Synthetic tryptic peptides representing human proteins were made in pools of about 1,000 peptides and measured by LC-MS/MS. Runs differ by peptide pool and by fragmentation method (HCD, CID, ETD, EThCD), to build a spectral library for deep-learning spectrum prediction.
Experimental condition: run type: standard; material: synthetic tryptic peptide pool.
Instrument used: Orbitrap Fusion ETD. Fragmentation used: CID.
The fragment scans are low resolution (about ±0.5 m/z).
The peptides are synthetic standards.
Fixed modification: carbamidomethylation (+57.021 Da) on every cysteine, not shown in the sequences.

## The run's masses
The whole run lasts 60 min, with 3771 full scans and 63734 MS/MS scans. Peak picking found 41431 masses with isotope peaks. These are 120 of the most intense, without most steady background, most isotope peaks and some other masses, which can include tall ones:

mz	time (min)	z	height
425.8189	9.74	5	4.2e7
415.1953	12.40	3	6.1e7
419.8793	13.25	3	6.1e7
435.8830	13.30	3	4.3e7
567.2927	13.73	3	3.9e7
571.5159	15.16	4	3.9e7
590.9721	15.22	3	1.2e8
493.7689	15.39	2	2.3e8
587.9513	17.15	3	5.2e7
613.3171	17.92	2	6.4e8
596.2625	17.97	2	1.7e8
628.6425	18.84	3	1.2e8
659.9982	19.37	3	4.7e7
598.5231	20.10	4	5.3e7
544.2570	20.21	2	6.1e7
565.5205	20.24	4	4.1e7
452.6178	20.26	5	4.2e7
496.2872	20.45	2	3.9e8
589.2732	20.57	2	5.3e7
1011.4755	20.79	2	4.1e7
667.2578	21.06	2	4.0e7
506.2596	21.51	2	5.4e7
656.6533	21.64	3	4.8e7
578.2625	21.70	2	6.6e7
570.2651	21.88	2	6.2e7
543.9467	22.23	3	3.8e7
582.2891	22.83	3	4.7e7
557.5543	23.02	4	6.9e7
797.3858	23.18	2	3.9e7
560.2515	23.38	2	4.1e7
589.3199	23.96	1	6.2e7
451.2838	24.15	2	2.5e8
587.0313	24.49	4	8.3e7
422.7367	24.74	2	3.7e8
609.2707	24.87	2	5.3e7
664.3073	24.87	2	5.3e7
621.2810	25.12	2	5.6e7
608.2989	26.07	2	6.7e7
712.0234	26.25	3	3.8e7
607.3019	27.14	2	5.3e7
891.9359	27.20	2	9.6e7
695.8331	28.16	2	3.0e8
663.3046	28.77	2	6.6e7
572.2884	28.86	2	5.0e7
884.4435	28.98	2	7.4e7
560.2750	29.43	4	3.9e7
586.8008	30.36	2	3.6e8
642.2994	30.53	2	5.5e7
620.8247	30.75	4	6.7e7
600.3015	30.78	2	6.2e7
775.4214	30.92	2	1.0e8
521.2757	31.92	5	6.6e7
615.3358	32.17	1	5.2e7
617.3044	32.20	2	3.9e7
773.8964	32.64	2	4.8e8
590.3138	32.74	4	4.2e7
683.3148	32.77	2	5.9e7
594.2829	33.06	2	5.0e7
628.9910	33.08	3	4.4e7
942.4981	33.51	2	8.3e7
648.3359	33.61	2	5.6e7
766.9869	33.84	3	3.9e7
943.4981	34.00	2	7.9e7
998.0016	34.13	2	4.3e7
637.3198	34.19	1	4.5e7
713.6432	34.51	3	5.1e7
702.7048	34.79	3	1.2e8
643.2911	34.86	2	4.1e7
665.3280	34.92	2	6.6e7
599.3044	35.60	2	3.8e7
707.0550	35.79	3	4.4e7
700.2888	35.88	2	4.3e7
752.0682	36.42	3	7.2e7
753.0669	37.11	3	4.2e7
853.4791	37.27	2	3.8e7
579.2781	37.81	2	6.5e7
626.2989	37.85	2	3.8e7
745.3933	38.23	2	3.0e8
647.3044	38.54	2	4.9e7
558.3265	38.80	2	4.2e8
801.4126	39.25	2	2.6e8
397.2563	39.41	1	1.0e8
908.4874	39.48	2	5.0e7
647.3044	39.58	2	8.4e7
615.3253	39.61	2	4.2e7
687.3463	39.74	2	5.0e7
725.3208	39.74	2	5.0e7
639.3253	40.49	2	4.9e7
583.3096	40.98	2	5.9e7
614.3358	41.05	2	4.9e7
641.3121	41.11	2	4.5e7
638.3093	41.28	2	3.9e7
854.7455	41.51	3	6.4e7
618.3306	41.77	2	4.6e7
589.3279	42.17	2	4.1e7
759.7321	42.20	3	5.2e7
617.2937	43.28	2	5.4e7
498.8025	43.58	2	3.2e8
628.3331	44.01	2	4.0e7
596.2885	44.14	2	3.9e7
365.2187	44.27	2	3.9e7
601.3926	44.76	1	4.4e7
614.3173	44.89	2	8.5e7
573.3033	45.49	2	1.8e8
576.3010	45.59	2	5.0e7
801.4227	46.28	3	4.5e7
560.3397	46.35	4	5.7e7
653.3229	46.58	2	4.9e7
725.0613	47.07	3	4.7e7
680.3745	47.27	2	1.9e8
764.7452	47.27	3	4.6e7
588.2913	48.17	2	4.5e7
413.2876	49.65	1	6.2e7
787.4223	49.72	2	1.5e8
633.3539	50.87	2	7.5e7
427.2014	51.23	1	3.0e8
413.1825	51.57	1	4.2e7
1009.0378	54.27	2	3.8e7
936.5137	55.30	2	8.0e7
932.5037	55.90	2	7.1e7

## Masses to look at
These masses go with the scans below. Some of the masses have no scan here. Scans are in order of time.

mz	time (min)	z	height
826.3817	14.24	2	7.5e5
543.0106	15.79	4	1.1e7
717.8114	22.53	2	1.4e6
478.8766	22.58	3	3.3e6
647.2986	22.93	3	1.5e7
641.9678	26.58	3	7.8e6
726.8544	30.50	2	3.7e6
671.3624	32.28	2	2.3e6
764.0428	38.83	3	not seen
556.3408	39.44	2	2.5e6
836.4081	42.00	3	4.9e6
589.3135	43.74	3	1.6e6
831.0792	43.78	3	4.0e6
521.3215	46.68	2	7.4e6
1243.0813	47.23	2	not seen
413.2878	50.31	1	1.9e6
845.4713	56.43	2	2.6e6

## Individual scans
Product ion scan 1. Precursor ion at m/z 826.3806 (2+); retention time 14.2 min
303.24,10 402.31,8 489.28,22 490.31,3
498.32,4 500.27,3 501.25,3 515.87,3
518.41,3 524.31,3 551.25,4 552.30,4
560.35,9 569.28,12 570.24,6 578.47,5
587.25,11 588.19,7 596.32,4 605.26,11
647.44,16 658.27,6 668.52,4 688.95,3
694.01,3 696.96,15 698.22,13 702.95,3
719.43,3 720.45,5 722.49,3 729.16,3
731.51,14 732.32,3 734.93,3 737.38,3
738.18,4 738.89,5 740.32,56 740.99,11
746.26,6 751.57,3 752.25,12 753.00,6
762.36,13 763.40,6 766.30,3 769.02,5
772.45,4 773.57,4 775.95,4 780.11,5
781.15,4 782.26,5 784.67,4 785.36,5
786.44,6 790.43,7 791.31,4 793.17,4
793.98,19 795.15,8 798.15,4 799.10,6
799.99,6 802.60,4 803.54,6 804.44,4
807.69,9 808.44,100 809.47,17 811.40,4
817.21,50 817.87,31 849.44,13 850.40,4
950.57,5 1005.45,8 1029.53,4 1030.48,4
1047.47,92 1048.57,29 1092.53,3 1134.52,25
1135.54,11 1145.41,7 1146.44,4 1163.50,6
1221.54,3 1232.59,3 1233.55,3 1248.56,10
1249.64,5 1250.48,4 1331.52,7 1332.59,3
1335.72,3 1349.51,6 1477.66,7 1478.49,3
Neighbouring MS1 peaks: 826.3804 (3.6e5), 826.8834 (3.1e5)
Assignments: y2 = 303.24, y3 = 402.31, y4 = 489.28, b6-H2O = 500.27, b6-NH3 = 501.25, y10(2+) = 524.31, y5 = 560.35, b7-H2O = 587.25, b7 = 605.26, y6 = 647.44, y14(2+) = 696.96, y15-H2O(2+) = 731.51, y15(2+) = 740.32, y7 = 762.36, y7 isotope = 763.40, b9-H2O = 785.36, precursor-H2O(2+) = 817.21, y8 = 849.44, y8 isotope = 850.40, b11 = 1005.45, y10-H2O = 1029.53, y10-NH3 = 1030.48, y10 = 1047.47, y10 isotope = 1048.57, b12 = 1092.53, y11 = 1134.52, y11 isotope = 1135.54, b13-H2O = 1145.41, b13 = 1163.50, b14-H2O = 1232.59, y12 = 1248.56, y12 isotope = 1249.64, b15-H2O = 1331.52, y13 = 1335.72, b15 = 1349.51, b16 = 1477.66, b16 isotope = 1478.49
Best candidate: TASGSNSPTSDSASVQR
P(correct): 0.99

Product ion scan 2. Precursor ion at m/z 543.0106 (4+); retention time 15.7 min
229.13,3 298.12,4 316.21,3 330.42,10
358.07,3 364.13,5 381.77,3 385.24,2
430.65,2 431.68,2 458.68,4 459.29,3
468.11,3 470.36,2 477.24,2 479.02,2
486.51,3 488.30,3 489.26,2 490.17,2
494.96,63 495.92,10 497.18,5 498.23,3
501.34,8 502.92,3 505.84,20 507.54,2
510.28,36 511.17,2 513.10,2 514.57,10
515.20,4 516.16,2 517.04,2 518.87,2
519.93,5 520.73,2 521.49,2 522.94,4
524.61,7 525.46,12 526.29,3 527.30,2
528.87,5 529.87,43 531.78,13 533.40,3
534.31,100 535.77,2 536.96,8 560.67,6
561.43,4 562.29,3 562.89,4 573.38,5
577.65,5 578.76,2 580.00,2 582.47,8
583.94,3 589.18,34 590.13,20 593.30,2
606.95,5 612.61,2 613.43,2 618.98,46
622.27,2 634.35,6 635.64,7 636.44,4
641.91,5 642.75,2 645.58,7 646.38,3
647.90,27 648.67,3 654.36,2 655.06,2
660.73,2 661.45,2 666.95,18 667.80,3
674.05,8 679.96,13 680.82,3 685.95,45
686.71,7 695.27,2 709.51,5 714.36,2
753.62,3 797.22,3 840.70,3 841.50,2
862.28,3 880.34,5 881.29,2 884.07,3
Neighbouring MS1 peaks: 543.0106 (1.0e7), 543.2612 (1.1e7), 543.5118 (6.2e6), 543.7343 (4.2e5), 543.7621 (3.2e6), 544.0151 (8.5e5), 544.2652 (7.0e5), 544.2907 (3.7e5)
Assignments: b4 = 229.13, b5 = 316.21, y8(2+) = 494.96, y14(3+) or b13-H2O(2+) = 531.78, b14-H2O(2+) = 582.47, y10(2+) = 589.18, y17(3+) = 618.98, y5 = 634.35, y18(3+) = 647.90, y19(3+) = 666.95, y20(3+) = 685.95, b11 = 880.34, b11 isotope = 881.29
Best candidate: GGGGSSSSSSELSTPEKPPHQR
P(correct): 0.99

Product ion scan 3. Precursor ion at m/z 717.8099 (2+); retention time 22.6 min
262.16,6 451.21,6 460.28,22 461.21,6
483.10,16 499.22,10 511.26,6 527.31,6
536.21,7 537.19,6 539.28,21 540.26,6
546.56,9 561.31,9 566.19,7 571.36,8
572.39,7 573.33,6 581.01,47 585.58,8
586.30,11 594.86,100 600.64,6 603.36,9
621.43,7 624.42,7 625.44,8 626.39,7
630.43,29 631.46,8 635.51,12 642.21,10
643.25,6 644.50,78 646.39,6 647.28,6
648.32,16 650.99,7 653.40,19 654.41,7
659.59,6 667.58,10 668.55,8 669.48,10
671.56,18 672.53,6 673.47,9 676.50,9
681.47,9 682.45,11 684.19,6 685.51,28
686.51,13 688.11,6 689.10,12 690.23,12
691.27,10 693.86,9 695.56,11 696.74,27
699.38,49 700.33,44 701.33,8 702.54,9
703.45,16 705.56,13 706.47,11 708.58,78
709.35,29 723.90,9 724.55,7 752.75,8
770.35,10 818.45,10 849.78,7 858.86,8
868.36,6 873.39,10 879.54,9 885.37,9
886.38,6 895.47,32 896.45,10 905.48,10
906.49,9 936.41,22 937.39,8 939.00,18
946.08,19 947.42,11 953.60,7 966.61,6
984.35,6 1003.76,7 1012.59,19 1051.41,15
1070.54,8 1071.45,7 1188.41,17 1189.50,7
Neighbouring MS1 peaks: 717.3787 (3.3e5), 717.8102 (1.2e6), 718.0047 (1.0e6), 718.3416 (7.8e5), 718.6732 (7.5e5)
Assignments: b4 = 451.21, y4 = 499.22, y9(2+) = 536.21, b10(2+) = 594.86, b11(2+) = 644.50, b6-H2O = 647.28, precursor-H2O(2+) = 708.58, y6 = 770.35, y7-NH3 = 868.36, y7 = 885.37, y7 isotope = 886.38, b8 = 936.41, b8 isotope = 937.39, y8 = 984.35, b9 = 1051.41, b10 = 1188.41, b10 isotope = 1189.50
Best candidate: SFESVDRDDHVE
P(correct): 0.99

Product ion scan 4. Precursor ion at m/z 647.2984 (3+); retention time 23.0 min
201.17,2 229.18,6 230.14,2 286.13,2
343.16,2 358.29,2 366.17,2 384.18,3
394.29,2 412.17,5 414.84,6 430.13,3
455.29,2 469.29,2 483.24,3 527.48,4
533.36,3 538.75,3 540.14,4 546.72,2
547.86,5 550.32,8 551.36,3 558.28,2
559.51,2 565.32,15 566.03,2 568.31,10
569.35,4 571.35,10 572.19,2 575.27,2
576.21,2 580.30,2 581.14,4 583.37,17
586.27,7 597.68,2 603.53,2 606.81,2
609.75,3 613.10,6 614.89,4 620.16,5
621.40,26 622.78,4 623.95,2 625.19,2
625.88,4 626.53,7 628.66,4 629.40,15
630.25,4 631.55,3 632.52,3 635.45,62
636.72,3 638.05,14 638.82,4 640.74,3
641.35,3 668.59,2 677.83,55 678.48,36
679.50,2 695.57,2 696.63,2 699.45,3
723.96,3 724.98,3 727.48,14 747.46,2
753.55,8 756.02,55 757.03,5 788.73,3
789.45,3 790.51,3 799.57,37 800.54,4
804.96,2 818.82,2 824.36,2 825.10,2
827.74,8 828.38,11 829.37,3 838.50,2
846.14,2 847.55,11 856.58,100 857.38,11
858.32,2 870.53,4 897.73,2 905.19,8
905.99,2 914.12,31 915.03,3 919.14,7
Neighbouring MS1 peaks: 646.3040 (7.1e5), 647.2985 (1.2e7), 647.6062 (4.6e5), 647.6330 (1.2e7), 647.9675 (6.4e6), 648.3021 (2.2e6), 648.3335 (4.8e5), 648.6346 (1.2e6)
Assignments: b2 = 229.18, b3 = 286.13, b5 = 430.13, b7-H2O = 568.31, b7-H2O isotope = 569.35, y17(3+) = 571.35, b7 = 586.27, y11(2+) = 621.40, y12(2+) = 677.83, b8 = 699.45, y13(2+) = 727.48, y14(2+) = 756.02, y15(2+) = 799.57, y8 = 828.38, y8 isotope = 829.37, y17-H2O(2+) = 847.55, y17(2+) = 856.58, y18(2+) = 914.12
Best candidate: LDGGSGVIM(+15.99)EHPGEESPGR
P(correct): 0.99

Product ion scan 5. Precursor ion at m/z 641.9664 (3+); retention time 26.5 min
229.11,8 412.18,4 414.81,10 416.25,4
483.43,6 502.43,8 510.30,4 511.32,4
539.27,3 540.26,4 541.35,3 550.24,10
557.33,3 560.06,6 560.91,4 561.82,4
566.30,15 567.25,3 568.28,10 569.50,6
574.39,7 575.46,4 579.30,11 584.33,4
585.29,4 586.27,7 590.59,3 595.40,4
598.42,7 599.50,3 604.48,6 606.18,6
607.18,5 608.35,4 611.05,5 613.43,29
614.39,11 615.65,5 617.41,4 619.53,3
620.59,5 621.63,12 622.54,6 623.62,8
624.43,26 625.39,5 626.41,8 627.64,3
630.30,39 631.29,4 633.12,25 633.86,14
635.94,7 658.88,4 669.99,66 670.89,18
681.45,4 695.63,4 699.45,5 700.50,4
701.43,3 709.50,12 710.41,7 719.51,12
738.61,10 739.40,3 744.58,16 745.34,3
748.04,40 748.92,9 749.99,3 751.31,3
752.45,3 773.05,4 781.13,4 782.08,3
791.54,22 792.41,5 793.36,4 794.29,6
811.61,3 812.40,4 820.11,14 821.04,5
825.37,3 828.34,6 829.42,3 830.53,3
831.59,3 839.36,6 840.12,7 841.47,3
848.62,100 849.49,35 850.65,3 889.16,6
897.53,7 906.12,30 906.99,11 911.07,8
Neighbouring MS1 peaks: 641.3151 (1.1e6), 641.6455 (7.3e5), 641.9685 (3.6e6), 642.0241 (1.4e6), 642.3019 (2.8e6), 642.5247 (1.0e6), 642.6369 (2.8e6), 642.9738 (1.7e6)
Compared with scan 4, the neutral mass is about 16.00 Da lighter. Recurring here: scan 4's b2, b7, b8 and y8. Shifted by that mass, divided by the ion's charge: scan 4's y11(2+) to 613.43, y12(2+) to 669.99, y13(2+) to 719.51, y14(2+) to 748.04, y15(2+) to 791.54.
Assignments: b2 = 229.11, y8(2+) = 414.81, y4 = 416.25, y17(3+) = 566.30, b7-H2O = 568.28, b7 = 586.27, y11(2+) = 613.43, y12(2+) = 669.99, b8 = 699.45, y13(2+) = 719.51, y14(2+) = 748.04, y15(2+) = 791.54, y16(2+) = 820.11, y8 = 828.34, y8 isotope = 829.42, b9 = 830.53, y17(2+) = 848.62, y18(2+) = 906.12
Best candidate: LDGGSGVIMEHPGEESPGR
P(correct): 0.99

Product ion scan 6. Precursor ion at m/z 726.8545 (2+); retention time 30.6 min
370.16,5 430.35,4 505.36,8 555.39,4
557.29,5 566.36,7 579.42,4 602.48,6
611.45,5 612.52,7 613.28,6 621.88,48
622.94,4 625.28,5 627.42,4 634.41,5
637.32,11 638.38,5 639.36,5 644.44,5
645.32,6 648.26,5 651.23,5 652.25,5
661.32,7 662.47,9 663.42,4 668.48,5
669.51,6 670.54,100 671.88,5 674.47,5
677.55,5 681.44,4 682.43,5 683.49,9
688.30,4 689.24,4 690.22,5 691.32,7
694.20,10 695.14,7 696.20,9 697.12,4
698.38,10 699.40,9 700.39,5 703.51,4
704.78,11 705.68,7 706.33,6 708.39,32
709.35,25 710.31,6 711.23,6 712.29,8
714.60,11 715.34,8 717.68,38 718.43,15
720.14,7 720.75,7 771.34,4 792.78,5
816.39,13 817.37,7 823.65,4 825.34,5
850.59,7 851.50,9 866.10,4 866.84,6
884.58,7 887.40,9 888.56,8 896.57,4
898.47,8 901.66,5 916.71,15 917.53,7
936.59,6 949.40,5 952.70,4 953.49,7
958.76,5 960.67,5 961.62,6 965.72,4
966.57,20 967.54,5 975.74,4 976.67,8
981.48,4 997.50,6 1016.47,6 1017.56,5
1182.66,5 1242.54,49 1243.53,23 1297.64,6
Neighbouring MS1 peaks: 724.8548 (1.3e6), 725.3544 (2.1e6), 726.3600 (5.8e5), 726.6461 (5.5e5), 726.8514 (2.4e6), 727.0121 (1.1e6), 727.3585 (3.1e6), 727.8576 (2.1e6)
Assignments: y3 = 370.16, b5 = 566.36, y11(2+) = 621.88, b6 = 637.32, b6 isotope = 638.38, y12(2+) = 670.54, b7-H2O = 706.33, precursor-H2O(2+) = 717.68, y7 = 816.39, y7 isotope = 817.37, y8 = 887.40, b9-H2O = 966.57, b9-H2O isotope = 967.54, y9 = 1016.47, b11 = 1182.66, y11 = 1242.54, y11 isotope = 1243.53, b12 = 1297.64
Best candidate: LPPEEASPYVVDH
P(correct): 0.99

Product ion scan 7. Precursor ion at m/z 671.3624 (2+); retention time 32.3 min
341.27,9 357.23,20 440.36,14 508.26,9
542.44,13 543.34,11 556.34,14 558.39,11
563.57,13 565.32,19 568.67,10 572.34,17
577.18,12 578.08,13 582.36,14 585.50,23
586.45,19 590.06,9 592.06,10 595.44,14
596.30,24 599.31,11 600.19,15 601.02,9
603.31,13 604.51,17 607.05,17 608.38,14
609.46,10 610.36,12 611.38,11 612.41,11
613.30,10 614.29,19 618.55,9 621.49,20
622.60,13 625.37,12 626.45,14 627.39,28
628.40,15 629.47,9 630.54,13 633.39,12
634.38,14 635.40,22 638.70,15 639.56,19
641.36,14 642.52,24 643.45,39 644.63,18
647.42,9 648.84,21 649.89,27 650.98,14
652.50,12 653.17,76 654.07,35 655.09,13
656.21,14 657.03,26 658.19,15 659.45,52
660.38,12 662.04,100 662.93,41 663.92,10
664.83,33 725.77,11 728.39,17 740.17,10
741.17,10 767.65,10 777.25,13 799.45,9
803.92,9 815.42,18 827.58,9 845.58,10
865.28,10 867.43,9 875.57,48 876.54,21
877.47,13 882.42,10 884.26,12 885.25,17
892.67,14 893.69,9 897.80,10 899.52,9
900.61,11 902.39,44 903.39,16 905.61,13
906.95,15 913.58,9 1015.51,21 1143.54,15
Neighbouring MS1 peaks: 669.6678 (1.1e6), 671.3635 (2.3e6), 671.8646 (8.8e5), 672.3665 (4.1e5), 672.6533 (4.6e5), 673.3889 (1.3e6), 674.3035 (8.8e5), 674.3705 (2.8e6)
Assignments: b5 = 440.36, y4 = 565.32, b7-H2O = 596.30, b7 = 614.29, precursor-H2O(2+) = 662.04, y5 = 728.39, b8 = 777.25, y6 = 815.42, y7 = 902.39, y7 isotope = 903.39, y8 = 1015.51, y10 = 1143.54
Best candidate: VVGAISSYYVQR
P(correct): 0.99

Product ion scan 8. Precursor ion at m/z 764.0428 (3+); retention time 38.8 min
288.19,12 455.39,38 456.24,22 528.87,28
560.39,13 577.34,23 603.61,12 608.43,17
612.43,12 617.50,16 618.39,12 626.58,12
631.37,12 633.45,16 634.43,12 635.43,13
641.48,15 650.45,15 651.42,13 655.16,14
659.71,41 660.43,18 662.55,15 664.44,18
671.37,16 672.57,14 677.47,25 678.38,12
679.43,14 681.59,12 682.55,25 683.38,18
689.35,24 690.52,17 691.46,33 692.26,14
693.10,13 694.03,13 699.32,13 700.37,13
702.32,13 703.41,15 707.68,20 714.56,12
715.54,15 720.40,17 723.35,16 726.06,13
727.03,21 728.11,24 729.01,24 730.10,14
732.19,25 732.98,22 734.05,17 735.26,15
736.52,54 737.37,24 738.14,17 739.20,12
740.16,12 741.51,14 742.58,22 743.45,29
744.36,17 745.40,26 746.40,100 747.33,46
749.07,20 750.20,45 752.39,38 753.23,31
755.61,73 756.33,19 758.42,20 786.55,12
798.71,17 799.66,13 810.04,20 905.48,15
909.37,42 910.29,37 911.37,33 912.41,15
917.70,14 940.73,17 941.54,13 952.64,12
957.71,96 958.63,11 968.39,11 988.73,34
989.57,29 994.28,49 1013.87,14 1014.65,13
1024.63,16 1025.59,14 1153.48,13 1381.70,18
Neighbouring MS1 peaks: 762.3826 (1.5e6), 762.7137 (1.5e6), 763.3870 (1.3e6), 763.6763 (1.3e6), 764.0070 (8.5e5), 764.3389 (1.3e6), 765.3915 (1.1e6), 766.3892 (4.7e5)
Assignments: -
Best candidate: unassigned

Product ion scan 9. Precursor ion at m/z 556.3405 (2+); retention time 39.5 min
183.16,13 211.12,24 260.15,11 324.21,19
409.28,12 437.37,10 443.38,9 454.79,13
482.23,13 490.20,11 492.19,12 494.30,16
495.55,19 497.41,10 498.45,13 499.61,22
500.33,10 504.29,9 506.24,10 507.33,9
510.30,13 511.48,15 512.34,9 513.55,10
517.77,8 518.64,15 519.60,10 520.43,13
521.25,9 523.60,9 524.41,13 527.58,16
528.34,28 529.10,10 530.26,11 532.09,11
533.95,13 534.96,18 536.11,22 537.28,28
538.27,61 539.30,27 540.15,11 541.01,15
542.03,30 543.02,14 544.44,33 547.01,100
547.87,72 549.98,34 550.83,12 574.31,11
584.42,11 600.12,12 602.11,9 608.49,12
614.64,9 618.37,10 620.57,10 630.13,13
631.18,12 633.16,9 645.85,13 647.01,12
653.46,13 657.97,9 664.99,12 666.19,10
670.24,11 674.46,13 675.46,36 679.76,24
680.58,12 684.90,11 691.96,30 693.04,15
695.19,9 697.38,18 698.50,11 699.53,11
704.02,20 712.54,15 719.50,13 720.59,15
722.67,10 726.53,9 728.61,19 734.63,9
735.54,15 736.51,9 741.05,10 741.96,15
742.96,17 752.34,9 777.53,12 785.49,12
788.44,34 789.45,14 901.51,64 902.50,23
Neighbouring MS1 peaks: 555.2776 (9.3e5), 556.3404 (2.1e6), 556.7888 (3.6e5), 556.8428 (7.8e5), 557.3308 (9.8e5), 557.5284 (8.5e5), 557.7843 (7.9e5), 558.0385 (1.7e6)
Assignments: a2 = 183.16, b2 = 211.12, y2 = 260.15, b3 = 324.21, a4 = 409.28, b4 = 437.37, b5 = 538.27, b5 isotope = 539.30, precursor-H2O(2+) = 547.01, y5 = 574.31, y6 = 675.46, y7 = 788.44, y7 isotope = 789.45, y8 = 901.51, y8 isotope = 902.50
Best candidate: PLLLTNAELK
P(correct): 0.99

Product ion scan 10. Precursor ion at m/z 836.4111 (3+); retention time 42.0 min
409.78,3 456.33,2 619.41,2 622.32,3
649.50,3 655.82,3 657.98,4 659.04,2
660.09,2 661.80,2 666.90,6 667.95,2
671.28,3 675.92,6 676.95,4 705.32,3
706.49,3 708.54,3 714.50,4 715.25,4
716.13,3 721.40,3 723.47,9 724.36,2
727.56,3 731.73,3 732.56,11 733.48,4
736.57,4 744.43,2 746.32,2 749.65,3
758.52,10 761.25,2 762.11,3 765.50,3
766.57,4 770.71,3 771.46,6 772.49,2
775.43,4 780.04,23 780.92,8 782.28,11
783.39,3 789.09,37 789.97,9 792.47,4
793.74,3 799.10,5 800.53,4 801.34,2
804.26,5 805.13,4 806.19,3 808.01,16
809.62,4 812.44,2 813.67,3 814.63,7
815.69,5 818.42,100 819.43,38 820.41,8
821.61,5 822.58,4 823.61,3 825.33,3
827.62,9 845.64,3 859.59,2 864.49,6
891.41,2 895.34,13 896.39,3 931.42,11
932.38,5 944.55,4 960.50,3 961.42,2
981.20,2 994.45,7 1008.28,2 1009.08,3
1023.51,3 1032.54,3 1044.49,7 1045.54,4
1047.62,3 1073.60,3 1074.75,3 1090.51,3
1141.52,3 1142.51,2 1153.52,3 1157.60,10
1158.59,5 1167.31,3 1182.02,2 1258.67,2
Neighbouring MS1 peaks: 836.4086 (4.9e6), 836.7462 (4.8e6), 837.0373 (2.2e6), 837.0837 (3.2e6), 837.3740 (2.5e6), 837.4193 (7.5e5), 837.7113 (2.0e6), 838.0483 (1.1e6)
Assignments: b13-H2O(2+) = 723.47, b13(2+) = 732.56, b14-H2O(2+) = 780.04, b14(2+) = 789.09, y7 = 818.42, y7 isotope = 819.43, y8 = 931.42, y8 isotope = 932.38, b9 = 1008.28, y9 = 1044.49, y9 isotope = 1045.54, y10 = 1157.60, y10 isotope = 1158.59
Best candidate: SSEQN(+0.98)GM(+15.99)EQKTIILIPSDLACR
P(correct): 0.75
Also possible: SSEQ(+0.98)NGM(+15.99)EQKTIILIPSDLACR - 0.05; another sequence or form - 0.20
These differ only in where the modification sits.

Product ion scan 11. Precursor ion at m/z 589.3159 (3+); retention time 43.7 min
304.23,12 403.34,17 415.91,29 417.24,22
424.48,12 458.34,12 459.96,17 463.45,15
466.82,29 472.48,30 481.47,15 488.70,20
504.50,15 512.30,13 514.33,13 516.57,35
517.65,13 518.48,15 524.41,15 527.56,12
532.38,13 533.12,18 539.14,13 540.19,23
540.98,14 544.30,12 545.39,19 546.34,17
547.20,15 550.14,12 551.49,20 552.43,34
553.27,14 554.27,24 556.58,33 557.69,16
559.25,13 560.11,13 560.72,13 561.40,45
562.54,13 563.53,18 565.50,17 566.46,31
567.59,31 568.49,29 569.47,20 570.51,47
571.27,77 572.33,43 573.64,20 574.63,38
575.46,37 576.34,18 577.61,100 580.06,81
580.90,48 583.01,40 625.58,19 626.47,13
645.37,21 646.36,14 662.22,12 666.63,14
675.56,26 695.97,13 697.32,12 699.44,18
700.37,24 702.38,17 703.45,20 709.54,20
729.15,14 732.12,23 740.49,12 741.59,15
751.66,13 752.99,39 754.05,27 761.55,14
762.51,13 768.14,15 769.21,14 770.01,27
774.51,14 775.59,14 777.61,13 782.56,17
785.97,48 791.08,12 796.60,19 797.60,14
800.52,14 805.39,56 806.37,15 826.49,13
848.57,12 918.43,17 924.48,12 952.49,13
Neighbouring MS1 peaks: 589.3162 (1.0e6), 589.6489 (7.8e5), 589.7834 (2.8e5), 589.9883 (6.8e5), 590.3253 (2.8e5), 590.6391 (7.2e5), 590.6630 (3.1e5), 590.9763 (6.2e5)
Assignments: y2 = 304.23, y3 = 417.24, y7(2+) = 459.96, b9(2+) = 481.47, y5 = 645.37, b12(2+) = 675.56, b13(2+) = 732.12, b14(2+) = 796.60, y6 = 805.39, y6 isotope = 806.37, b8 = 848.57, y7 = 918.43
Best candidate: PHVALQTTICEVLER
P(correct): 0.99

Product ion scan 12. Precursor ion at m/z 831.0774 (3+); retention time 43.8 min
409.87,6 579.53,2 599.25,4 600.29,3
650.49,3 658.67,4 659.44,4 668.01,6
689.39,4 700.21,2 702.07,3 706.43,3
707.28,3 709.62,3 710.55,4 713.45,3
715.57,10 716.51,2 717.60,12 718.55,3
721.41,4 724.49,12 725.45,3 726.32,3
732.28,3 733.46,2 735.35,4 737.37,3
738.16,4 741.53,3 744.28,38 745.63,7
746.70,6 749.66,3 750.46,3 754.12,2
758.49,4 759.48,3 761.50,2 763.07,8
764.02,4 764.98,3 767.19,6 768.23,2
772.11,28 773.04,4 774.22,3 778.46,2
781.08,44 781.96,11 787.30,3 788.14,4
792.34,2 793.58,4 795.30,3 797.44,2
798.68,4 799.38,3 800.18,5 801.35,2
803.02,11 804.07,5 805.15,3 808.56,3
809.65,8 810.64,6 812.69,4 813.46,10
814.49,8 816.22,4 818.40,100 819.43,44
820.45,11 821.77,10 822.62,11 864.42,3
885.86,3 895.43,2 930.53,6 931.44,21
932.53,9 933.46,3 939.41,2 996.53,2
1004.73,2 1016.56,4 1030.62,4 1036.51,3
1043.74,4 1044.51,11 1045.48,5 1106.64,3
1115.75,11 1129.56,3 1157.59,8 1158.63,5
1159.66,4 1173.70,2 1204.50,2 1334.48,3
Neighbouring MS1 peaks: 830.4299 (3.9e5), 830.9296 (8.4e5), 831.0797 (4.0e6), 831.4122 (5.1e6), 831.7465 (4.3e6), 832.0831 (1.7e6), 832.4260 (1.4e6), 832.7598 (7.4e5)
Assignments: b13-H2O(2+) = 715.57, y6 = 721.41, b13(2+) = 724.49, b7 = 735.35, b14-H2O(2+) = 772.11, b14(2+) = 781.08, y7 = 818.40, y7 isotope = 819.43, b8 = 864.42, y8 = 931.44, y8 isotope = 932.53, y9 = 1044.51, y9 isotope = 1045.48, y10 = 1157.59, y10 isotope = 1158.63, b12 = 1334.48
Best candidate: SSEQN(+0.98)GMEQKTIILIPSDLACR
P(correct): 0.85
Also possible: another sequence or form - 0.15

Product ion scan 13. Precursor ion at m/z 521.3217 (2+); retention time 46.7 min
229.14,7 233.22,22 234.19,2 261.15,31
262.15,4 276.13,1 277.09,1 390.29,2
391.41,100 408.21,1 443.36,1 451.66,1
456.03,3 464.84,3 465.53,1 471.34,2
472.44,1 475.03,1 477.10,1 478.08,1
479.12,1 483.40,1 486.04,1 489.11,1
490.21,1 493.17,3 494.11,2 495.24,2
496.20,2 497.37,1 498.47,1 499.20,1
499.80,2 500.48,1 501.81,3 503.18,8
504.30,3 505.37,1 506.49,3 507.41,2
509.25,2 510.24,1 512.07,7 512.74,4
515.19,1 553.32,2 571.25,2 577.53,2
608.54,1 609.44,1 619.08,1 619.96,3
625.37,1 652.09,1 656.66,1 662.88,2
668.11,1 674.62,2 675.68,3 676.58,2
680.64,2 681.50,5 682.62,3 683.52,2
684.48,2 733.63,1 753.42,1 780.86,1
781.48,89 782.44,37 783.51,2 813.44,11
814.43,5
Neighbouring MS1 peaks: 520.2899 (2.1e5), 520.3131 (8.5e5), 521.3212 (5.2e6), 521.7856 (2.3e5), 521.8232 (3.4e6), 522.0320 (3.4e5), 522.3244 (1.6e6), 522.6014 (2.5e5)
Assignments: y2 = 229.14, a2 = 233.22, b2 = 261.15, y7(2+) = 391.41, y8(2+) = 464.84, y5 = 571.25, y7 = 781.48, y7 isotope = 782.44, b7 = 813.44, b7 isotope = 814.43
Best candidate: IFPIKDVPL
P(correct): 0.99

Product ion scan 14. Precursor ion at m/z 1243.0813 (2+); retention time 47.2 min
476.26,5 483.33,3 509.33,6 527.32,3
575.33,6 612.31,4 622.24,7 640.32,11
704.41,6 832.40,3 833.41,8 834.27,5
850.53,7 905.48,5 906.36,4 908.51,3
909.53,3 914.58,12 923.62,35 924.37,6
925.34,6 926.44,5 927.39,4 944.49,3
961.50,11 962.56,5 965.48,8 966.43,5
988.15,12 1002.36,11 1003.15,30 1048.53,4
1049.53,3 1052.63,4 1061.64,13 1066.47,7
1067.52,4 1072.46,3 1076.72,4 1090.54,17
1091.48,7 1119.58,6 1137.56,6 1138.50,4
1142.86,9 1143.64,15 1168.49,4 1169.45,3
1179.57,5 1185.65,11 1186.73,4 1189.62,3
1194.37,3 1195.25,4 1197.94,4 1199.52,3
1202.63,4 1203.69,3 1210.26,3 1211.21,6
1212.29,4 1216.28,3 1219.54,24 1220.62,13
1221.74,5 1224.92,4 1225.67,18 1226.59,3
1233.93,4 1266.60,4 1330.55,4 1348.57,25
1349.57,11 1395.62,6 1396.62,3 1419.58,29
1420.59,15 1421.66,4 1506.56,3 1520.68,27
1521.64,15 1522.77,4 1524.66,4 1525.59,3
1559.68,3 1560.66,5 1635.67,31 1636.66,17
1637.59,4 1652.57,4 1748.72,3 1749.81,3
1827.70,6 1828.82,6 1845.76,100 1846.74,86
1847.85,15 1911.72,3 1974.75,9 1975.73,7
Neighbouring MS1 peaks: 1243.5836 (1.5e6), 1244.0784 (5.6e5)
Assignments: y4 = 476.26, b4-H2O = 509.33, b4 = 527.32, y5 = 575.33, a5 = 612.31, b5-H2O = 622.24, b5 = 640.32, y6 = 704.41, y7 = 833.41, y16-H2O(2+) = 914.58, y16(2+) = 923.62, y8-NH3 = 944.49, y8 = 961.50, y8 isotope = 962.56, b8 = 965.48, b8 isotope = 966.43, b9-H2O = 1048.53, b9-H2O isotope = 1049.53, b9 = 1066.47, b9 isotope = 1067.52, y9-H2O = 1072.46, y9 = 1090.54, y9 isotope = 1091.48, b10-H2O = 1119.58, b10 = 1137.56, b10 isotope = 1138.50, y20(2+) = 1199.52, y10 = 1219.54, y10 isotope = 1220.62, b11 = 1266.60, y11-H2O = 1330.55, y11 = 1348.57, y11 isotope = 1349.57, b12 = 1395.62, b12 isotope = 1396.62, y12 = 1419.58, y12 isotope = 1420.59, b13-H2O = 1506.56, y13 = 1520.68, y13 isotope = 1521.64, b13 = 1524.66, b13 isotope = 1525.59, b14-NH3 = 1635.67, b14-NH3 isotope = 1636.66, b14 = 1652.57, y15 = 1748.72, y15 isotope = 1749.81, y16 = 1845.76, y16 isotope = 1846.74
Best candidate: SYFEIPDITAEEEQEEVESLK
P(correct): 0.70
Also possible: another sequence or form - 0.30

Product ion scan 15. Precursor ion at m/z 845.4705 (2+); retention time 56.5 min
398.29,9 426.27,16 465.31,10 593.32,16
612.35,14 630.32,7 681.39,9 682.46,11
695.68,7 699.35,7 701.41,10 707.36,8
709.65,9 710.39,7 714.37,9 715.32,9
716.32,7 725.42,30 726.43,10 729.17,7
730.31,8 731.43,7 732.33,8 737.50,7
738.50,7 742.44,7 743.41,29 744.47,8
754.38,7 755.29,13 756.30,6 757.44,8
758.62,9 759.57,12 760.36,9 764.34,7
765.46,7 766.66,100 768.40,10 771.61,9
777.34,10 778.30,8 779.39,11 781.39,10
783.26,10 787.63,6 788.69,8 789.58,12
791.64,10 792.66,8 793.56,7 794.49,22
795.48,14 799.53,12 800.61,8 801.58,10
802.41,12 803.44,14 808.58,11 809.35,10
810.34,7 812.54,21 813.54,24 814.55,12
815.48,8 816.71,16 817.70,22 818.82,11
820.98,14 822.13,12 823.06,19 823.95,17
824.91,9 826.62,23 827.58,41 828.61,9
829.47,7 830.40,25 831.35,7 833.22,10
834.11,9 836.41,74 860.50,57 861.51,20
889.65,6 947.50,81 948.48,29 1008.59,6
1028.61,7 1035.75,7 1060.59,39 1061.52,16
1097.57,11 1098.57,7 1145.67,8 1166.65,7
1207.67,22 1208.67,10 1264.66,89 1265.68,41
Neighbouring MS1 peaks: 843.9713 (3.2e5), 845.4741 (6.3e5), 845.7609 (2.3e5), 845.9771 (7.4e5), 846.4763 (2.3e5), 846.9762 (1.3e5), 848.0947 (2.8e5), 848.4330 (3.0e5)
Assignments: a5 = 398.29, b5 = 426.27, b6-H2O or y9-H2O(2+) = 465.31, y5 = 593.32, b7-H2O = 612.35, b7 = 630.32, b8-H2O = 725.42, b8-H2O isotope = 726.43, b8 = 743.41, b8 isotope = 744.47, y15(2+) = 766.66, b9 = 830.40, b9 isotope = 831.35, precursor-H2O(2+) = 836.41, y8 = 860.50, y8 isotope = 861.51, y9 = 947.50, y9 isotope = 948.48, y10 = 1060.59, y10 isotope = 1061.52, b12 = 1097.57, b12 isotope = 1098.57, y11 = 1207.67, y11 isotope = 1208.67, y12 = 1264.66, y12 isotope = 1265.68
Best candidate: TGPGIGFLSPAVGTLFR
P(correct): 0.99

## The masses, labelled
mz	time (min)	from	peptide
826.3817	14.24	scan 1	TASGSNSPTSDSASVQR
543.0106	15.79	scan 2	GGGGSSSSSSELSTPEKPPHQR
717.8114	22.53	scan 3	SFESVDRDDHVE
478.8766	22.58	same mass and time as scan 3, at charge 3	SFESVDRDDHVE
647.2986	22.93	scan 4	LDGGSGVIM(+15.99)EHPGEESPGR
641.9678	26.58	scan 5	LDGGSGVIMEHPGEESPGR
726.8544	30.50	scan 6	LPPEEASPYVVDH
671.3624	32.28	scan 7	VVGAISSYYVQR
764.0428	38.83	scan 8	unlabelled
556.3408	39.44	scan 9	PLLLTNAELK
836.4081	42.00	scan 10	SSEQN(+0.98)GM(+15.99)EQKTIILIPSDLACR (uncertain)
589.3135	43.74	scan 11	PHVALQTTICEVLER
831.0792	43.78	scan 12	SSEQN(+0.98)GMEQKTIILIPSDLACR
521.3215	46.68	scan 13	IFPIKDVPL
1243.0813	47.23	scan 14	SYFEIPDITAEEEQEEVESLK (uncertain)
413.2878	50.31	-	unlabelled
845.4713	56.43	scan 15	TGPGIGFLSPAVGTLFR